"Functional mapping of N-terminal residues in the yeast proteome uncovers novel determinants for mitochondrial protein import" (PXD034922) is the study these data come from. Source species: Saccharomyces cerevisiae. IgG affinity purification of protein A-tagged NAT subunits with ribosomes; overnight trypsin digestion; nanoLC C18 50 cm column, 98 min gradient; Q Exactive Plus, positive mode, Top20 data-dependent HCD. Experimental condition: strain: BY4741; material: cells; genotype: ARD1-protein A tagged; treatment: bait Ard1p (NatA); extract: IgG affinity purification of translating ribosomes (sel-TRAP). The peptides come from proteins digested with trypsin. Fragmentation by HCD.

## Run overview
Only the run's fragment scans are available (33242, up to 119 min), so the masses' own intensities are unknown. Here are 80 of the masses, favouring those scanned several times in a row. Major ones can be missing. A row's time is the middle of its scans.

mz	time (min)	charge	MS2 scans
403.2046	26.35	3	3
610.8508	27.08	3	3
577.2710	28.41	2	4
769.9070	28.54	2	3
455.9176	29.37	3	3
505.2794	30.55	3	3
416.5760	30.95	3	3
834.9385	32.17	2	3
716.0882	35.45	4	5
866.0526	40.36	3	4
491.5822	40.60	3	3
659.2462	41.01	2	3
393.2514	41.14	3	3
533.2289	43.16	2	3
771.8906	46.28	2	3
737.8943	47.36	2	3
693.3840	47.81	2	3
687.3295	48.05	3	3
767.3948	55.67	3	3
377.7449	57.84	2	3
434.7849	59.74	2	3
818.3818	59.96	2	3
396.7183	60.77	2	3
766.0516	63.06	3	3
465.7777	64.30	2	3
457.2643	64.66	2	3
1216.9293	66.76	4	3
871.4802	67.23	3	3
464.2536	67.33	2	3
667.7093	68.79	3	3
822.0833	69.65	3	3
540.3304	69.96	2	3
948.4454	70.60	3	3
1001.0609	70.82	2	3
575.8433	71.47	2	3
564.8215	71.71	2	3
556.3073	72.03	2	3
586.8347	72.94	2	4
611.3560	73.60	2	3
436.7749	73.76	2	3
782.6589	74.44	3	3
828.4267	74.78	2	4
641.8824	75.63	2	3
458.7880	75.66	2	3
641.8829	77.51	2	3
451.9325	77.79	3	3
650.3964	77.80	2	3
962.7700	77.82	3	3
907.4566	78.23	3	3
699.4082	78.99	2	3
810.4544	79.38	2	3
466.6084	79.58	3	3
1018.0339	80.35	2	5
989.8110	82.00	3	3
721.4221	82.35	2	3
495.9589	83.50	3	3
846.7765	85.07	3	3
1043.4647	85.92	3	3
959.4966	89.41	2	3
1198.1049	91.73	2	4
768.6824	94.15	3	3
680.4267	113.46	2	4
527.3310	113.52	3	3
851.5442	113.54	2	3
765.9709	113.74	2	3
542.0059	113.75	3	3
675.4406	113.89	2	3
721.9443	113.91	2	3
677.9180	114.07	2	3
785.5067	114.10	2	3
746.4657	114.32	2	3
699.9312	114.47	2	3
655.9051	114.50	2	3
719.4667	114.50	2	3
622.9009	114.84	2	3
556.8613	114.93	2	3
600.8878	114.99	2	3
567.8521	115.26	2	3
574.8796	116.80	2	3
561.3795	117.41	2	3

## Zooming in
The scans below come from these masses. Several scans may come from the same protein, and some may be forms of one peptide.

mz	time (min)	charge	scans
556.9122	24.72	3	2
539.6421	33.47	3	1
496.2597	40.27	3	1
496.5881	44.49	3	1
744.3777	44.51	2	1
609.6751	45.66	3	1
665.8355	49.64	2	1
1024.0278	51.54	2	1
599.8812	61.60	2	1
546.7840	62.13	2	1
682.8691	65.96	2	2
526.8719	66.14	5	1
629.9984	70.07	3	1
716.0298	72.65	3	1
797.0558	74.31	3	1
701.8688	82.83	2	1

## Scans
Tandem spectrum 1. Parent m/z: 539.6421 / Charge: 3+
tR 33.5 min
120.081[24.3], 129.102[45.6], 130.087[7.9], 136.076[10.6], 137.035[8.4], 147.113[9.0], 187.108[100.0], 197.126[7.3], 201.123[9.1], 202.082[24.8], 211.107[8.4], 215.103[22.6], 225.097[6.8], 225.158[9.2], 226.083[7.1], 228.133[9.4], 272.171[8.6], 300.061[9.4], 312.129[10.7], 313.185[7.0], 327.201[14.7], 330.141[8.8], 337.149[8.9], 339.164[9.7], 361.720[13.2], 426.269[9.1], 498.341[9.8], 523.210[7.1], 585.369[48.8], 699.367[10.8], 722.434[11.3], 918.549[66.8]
Rank 1: DVENKIPVHSIIPR 90%
Annotated peaks: 272.171: y2 +PR, 498.341: y4 +II, 585.369: y5 +S, 722.434: y6 +H, 361.720: y6²⁺, 918.549: y8 +PV, 215.103: b2 +DV, 699.367: b6, 187.108: a2, 197.126: int. PV, 201.123: int. SI, 225.097: int. HS

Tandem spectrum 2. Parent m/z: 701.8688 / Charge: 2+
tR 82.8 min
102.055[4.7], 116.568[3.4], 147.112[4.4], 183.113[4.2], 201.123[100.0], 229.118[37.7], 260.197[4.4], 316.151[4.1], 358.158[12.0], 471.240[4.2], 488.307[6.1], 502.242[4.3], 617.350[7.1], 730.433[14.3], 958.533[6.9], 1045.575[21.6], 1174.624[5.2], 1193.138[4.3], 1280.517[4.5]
Rank 1: DLESDLLEDIIK 99%
Annotated peaks: 147.112: y1 +K, 260.197: y2 +I, 488.307: y4 +DI, 617.350: y5 +E, 730.433: y6 +L, 958.533: y8 +DL, 1045.575: y9 +S, 1174.624: y10 +E, 229.118: b2 +DL, 358.158: b3 +E, 201.123: a2, 316.151: int. SDL, 102.055: immonium E

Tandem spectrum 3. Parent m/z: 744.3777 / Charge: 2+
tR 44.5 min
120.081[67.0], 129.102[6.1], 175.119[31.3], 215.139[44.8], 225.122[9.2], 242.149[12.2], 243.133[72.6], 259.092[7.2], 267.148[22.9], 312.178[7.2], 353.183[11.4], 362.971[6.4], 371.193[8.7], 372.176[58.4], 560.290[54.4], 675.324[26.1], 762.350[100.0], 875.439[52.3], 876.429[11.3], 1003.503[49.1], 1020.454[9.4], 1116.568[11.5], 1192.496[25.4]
Rank 1: LEELQISN[+0.9840]FTHR 99%
Annotated peaks: 175.119: y1 +R, 312.178: y2 +H, 560.290: y4 +FT, 675.324: y5 +N[+0.9840], 762.350: y6 +S, 875.439: y7 +I, 1003.503: y8 +Q, 1116.568: y9 +L, 243.133: b2 +LE, 372.176: b3 +E, 225.122: b2-H2O, 215.139: a2, 242.149: int. LQ, 259.092: int. EE, 353.183: int. ELQ-H2O, 371.193: int. ELQ, 120.081: immonium F

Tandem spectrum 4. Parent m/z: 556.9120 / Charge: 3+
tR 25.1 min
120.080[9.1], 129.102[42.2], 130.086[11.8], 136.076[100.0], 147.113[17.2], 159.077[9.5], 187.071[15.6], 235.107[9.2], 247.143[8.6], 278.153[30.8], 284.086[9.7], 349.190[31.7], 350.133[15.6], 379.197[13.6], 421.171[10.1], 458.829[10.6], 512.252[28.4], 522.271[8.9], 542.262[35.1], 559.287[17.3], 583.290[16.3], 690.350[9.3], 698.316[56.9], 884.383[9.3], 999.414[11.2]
Rank 1: KSYYQDGEDAYAMK 99%
Annotated peaks: 147.113: y1 +K, 278.153: y2 +M, 349.190: y3 +A, 512.252: y4 +Y, 583.290: y5 +A, 698.316: y6 +D, 884.383: y8 +GE, 999.414: y9 +D, 379.197: b3 +KSY, 542.262: b4 +Y, 129.102: y1-H2O, 130.086: y1-NH3, 159.077: int. GE-CO, 187.071: int. GE, 235.107: int. AY, 350.133: int. DAY, 421.171: int. DAYA, 136.076: immonium Y

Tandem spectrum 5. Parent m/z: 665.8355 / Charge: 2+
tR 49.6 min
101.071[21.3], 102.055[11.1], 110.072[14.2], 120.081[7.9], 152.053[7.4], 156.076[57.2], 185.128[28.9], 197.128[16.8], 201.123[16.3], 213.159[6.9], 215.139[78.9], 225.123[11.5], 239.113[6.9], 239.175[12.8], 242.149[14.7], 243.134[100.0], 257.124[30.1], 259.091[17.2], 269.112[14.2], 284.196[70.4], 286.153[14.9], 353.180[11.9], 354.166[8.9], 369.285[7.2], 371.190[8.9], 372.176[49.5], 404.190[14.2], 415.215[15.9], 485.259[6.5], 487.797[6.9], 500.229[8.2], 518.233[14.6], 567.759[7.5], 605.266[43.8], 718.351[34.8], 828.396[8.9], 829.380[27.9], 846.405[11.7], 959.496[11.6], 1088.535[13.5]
Compared with scan 3, the neutral mass is about 157.08 Da lighter. The peaks in common include that scan's b2 and b3. Moved by the same mass: scan 3's y5 to 518.233 (y4 here), y6 to 605.266 (y5 here), y7 to 718.351 (y6 here), y8 to 846.405 (y7 here), y9 to 959.496 (y8 here).
Rank 1: LEELQISNFTH 99%
Annotated peaks: 156.076: y1 +H, 257.124: y2 +T, 404.190: y3 +F, 518.233: y4 +N, 605.266: y5 +S, 718.351: y6 +I, 846.405: y7 +Q, 959.496: y8 +L, 1088.535: y9 +E, 243.134: b2 +LE, 372.176: b3 +E, 485.259: b4 +L, 239.113: y2-H2O, 500.229: y4-H2O, 828.396: y7-H2O, 829.380: y7-NH3, 225.123: b2-H2O, 354.166: b3-H2O, 215.139: a2, 201.123: int. IS, 242.149: int. LQ, 259.091: int. EE, 353.180: int. ELQ-H2O, 371.190: int. ELQ, 101.071: immonium Q, 102.055: immonium E, 110.072: immonium H, 120.081: immonium F

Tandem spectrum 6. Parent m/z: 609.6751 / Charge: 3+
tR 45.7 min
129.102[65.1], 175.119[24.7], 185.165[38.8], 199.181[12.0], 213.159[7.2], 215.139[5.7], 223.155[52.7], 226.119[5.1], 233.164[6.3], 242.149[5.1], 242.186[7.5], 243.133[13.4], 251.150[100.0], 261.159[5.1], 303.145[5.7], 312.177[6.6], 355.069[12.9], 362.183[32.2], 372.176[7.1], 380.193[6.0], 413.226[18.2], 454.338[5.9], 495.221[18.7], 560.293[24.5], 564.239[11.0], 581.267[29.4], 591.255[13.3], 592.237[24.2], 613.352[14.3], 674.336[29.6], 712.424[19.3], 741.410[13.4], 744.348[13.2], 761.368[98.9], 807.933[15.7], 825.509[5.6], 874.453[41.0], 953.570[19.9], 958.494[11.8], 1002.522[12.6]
Compared with scan 3, the neutral mass is about 339.26 Da heavier. The peaks in common include scan 3's y1, y2 and y4.
Rank 1: VLKLEELQISNFTHR 99%
Annotated peaks: 175.119: y1 +R, 312.177: y2 +H, 413.226: y3 +T, 560.293: y4 +F, 674.336: y5 +N, 761.368: y6 +S, 874.453: y7 +I, 807.933: y13²⁺, 213.159: b2 +VL, 454.338: b4 +KL, 712.424: b6 +EE, 825.509: b7 +L, 953.570: b8 +Q, 744.348: y6-NH3, 185.165: a2, 215.139: int. LE-CO, 242.149: int. LQ, 242.186: int. LK, 243.133: int. LE, 372.176: int. LEE

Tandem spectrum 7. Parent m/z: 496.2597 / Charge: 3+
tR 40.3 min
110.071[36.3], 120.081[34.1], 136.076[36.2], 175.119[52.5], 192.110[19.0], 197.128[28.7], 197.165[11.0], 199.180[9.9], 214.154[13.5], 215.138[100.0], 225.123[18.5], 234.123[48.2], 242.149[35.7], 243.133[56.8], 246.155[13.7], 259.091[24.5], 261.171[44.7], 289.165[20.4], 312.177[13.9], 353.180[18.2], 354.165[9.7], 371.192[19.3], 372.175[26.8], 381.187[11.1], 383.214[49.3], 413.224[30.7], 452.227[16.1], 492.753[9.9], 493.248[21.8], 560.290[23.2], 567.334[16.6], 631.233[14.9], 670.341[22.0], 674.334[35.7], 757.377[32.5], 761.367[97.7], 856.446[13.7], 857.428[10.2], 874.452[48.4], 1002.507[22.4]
Relative to scan 3, the neutral mass is about 0.98 Da lighter. Shared peaks include that scan's b2, b3, y1, y2 and y4. Moved by the same mass: that scan's y5 to 674.334, y6 to 761.367, y7 to 874.452, y8 to 1002.507.
Rank 1: LEELQISNFTHR 99%
Annotated peaks: 175.119: y1 +R, 312.177: y2 +H, 413.224: y3 +T, 560.290: y4 +F, 674.334: y5 +N, 761.367: y6 +S, 381.187: y6²⁺, 874.452: y7 +I, 1002.507: y8 +Q, 243.133: b2 +LE, 372.175: b3 +E, 856.446: y7-H2O, 857.428: y7-NH3, 492.753: y8-H2O²⁺, 493.248: y8-NH3²⁺, 225.123: b2-H2O, 354.165: b3-H2O, 215.138: a2, 214.154: int. LQ-CO, 242.149: int. LQ, 259.091: int. EE, 353.180: int. ELQ-H2O, 371.192: int. ELQ, 110.071: immonium H, 120.081: immonium F

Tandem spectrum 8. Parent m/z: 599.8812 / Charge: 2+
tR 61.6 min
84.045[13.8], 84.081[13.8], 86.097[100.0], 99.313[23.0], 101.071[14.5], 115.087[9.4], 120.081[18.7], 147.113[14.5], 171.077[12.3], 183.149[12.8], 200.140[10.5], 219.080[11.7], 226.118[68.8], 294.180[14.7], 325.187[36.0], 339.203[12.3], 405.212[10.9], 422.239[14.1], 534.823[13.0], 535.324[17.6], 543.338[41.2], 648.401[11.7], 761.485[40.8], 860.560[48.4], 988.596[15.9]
Rank 1: LPQVLLIQFK 99%
Annotated peaks: 147.113: y1 +K, 294.180: y2 +F, 422.239: y3 +Q, 535.324: y4 +I, 648.401: y5 +L, 761.485: y6 +L, 860.560: y7 +V, 543.338: y9²⁺ +PQ, 339.203: b3 +LPQ, 405.212: y3-NH3, 534.823: y9-NH3²⁺, 183.149: a2, 226.118: int. PQ, 325.187: int. PQV, 84.045: immonium Q-NH3, 84.081: immonium K-NH3, 86.097: immonium L/I, 101.071: immonium Q, 120.081: immonium F

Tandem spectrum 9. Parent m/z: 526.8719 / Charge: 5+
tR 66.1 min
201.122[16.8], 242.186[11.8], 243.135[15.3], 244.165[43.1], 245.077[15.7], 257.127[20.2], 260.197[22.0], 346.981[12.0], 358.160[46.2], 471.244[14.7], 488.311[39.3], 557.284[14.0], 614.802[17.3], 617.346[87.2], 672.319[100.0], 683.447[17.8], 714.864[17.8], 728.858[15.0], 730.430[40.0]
Relative to scan 2, the neutral mass is about 1227.60 Da heavier. Shared peaks include scan 2's y2, y4, y5 and y6.
Rank 1: LKENEEKLEDDLESDLLEDIIK 90%
Annotated peaks: 260.197: y2 +IK, 488.311: y4 +DI, 617.346: y5 +E, 730.430: y6 +L, 242.186: b2 +LK, 243.135: b4²⁺ +EN, 557.284: b9²⁺, 614.802: b10²⁺ +D, 672.319: b11²⁺ +D, 728.858: b12²⁺ +L, 245.077: int. ED, 358.160: int. LED, 471.244: int. DLLE

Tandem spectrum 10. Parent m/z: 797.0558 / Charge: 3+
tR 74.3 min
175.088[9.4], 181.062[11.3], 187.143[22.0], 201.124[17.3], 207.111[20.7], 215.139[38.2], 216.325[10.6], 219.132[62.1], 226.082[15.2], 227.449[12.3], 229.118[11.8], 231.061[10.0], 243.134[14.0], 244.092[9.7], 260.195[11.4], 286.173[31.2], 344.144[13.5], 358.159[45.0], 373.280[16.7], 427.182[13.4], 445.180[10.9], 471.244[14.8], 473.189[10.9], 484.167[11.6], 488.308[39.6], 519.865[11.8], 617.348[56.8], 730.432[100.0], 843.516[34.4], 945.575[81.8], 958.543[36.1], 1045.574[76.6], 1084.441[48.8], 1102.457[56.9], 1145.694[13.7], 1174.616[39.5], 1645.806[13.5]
Against scan 9, the neutral mass is about 241.18 Da lighter. The peaks in common include scan 9's y2, y4, y5 and y6.
Rank 1: ENEEKLEDDLESDLLEDIIK 99%
Annotated peaks: 260.195: y2 +IK, 373.280: y3 +I, 187.143: y3²⁺, 488.308: y4 +D, 617.348: y5 +E, 730.432: y6 +L, 843.516: y7 +L, 958.543: y8 +D, 1045.574: y9 +S, 1174.616: y10 +E, 244.092: b2 +EN, 1102.457: b9, 226.082: b2-H2O, 484.167: b4-H2O, 1084.441: b9-H2O, 201.124: int. DL-CO, 215.139: int. LE-CO, 229.118: int. DL, 231.061: int. DD, 243.134: int. LE, 344.144: int. DDL, 358.159: int. LED, 471.244: int. DLLE, 473.189: int. LEDD

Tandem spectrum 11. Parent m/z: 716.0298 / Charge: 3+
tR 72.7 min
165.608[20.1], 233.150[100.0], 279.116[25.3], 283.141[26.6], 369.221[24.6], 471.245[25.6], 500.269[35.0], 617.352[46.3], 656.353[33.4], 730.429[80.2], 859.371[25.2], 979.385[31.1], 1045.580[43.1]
Compared with scan 10, the neutral mass is about 243.08 Da lighter. The peaks in common include that scan's y5, y6 and y9. Moved by the same mass: that scan's b9 to 859.371 (b7 here).
Rank 1: EEKLEDDLESDLLEDIIK 90%
Annotated peaks: 617.352: y5, 730.429: y6 +L, 1045.580: y9 +SDL, 500.269: b4, 859.371: b7 +EDD, 471.245: int. DLLE

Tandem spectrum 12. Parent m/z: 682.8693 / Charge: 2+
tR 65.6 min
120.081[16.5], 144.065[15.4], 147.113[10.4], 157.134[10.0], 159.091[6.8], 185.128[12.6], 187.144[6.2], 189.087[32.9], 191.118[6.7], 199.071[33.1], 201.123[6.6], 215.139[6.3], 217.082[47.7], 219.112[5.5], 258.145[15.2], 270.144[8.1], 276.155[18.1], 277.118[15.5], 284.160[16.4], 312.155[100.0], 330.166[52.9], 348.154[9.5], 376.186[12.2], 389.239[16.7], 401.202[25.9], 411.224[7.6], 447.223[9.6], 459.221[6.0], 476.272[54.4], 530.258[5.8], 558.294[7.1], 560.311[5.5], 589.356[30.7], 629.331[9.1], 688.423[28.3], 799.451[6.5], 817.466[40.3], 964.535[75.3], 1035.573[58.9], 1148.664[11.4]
Rank 1: DTLAFEVLSIEK 99%
Annotated peaks: 147.113: y1 +K, 276.155: y2 +E, 389.239: y3 +I, 476.272: y4 +S, 589.356: y5 +L, 688.423: y6 +V, 817.466: y7 +E, 964.535: y8 +F, 1035.573: y9 +A, 1148.664: y10 +L, 217.082: b2 +DT, 330.166: b3 +L, 401.202: b4 +A, 258.145: y2-H2O, 799.451: y7-H2O, 199.071: b2-H2O, 312.155: b3-H2O, 530.258: b5-H2O, 189.087: a2, 157.134: int. LA-CO, 185.128: int. LA, 187.144: int. TL-CO, 191.118: int. AF-CO, 201.123: int. LS, 215.139: int. TL, 219.112: int. AF, 277.118: int. FE, 348.154: int. AFE, 376.186: int. FEV, 447.223: int. AFEV, 120.081: immonium F

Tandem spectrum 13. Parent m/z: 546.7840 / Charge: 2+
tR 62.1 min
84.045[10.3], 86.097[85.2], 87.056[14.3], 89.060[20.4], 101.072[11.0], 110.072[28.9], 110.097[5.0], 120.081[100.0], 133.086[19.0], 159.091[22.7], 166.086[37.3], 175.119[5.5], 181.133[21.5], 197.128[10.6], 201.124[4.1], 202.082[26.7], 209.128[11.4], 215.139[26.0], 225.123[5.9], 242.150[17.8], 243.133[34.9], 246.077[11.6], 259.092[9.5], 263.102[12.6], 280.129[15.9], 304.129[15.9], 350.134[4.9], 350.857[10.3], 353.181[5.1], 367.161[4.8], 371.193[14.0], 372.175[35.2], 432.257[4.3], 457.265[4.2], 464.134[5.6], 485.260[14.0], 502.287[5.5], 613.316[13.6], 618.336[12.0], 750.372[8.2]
Relative to scan 5, this peptide measures about 238.10 Da lighter. The peaks in common include that scan's b2, b3 and b4. Shifted by that mass: that scan's y3 to 166.086 (y1 here), y4 to 280.129 (y2 here), y5 to 367.161 (y3 here).
Rank 1: LEELQISNF 99%
Annotated peaks: 166.086: y1 +F, 280.129: y2 +N, 367.161: y3 +S, 243.133: b2 +LE, 372.175: b3 +E, 485.260: b4 +L, 613.316: b5 +Q, 263.102: y2-NH3, 350.134: y3-NH3, 225.123: b2-H2O, 215.139: a2, 457.265: a4, 201.124: int. IS, 202.082: int. SN, 242.150: int. LQ, 259.092: int. EE, 353.181: int. ELQ-H2O, 371.193: int. ELQ, 84.045: immonium E-H2O, 86.097: immonium L/I, 87.056: immonium N, 101.072: immonium Q, 120.081: immonium F

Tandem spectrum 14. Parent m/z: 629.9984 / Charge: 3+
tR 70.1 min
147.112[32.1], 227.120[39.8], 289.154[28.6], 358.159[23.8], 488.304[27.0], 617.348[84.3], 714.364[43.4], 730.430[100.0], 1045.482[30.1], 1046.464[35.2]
Relative to scan 2, the neutral mass is about 485.25 Da heavier. Recurring here: scan 2's y1, y4, y5 and y6. Moved by the same mass: scan 2's b2 to 714.364 (b6 here).
Rank 1: KLEDDLESDLLEDIIK 90%
Annotated peaks: 147.112: y1 +K, 488.304: y4 +DII, 617.348: y5 +E, 730.430: y6 +L, 714.364: b6, 358.159: int. LED

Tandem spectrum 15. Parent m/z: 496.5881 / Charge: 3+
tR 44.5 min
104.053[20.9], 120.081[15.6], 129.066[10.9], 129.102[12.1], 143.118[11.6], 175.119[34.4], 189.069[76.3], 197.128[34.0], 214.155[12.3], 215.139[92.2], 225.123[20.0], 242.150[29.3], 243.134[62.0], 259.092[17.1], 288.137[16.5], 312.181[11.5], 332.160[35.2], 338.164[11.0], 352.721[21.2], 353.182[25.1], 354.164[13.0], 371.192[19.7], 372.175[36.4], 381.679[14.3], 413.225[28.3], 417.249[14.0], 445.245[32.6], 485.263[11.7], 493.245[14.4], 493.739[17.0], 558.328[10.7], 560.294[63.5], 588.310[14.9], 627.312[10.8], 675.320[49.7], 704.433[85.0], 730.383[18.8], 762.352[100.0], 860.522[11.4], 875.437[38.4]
Same neutral mass as scan 3, at another charge and at about the same time. Recurring here: scan 3's b2, b3, y1, y2, y4, y5, y6 and y7.
Rank 1: LEELQISN[+0.9840]FTHR 99%
Annotated peaks: 175.119: y1 +R, 312.181: y2 +H, 413.225: y3 +T, 560.294: y4 +F, 675.320: y5 +N[+0.9840], 338.164: y5²⁺, 762.352: y6 +S, 381.679: y6²⁺, 875.437: y7 +I, 243.134: b2 +LE, 372.175: b3 +E, 485.263: b4 +L, 493.245: y8-H2O²⁺, 493.739: y8-NH3²⁺, 225.123: b2-H2O, 354.164: b3-H2O, 215.139: a2, 214.155: int. LQ-CO, 242.150: int. LQ, 259.092: int. EE, 353.182: int. ELQ-H2O, 371.192: int. ELQ, 120.081: immonium F

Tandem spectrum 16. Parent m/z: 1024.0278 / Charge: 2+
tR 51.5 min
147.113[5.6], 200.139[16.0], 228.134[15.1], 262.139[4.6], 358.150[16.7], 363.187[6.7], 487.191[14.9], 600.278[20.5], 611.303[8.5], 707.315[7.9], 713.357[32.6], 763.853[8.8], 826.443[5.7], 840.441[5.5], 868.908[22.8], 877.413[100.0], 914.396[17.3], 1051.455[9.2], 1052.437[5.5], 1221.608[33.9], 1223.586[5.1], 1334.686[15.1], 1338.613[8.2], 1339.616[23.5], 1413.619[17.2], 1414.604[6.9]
Rank 1: YGHELIIPEESMSSITLK 90%
Annotated peaks: 147.113: y1 +K, 1221.608: y11, 611.303: y11²⁺, 1334.686: y12 +I, 358.150: b3 +YGH, 487.191: b4 +E, 600.278: b5 +L, 713.357: b6 +I, 826.443: b7 +I

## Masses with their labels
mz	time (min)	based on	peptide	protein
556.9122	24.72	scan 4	KSYYQDGEDAYAMK	ARD1
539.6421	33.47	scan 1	DVENKIPVHSIIPR	UBP3
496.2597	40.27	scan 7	LEELQISNFTHR	ARD1
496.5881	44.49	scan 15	LEELQISN[+0.9840]FTHR	ARD1
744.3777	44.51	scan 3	LEELQISN[+0.9840]FTHR	ARD1
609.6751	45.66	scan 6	VLKLEELQISNFTHR	ARD1
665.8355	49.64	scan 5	LEELQISNFTH	ARD1
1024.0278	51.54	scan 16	YGHELIIPEESMSSITLK	UBP3
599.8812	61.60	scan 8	LPQVLLIQFK	UBP3
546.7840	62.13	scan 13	LEELQISNF	ARD1
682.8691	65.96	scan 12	DTLAFEVLSIEK	ARD1
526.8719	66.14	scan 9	LKENEEKLEDDLESDLLEDIIK	ARD1
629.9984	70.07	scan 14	KLEDDLESDLLEDIIK	ARD1
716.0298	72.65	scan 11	EEKLEDDLESDLLEDIIK	ARD1
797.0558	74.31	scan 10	ENEEKLEDDLESDLLEDIIK	ARD1
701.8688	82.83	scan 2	DLESDLLEDIIK	ARD1

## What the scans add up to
- Scans 1, 8 and 16: 3 peptides of Ubiquitin carboxyl-terminal hydrolase 3 (UBP3, Q01477). These scans cover residues 447-460, 774-783 and 816-833 of its 912 residues.
- Scans 2, 3, 4, 5, 6, 7, 9, 10, 11, 12, 13, 14 and 15: 11 peptides of N-terminal acetyltransferase A complex catalytic subunit ARD1 (ARD1, P07347). These scans cover residues 167-191, 193-207 and 209-230 of its 238 residues.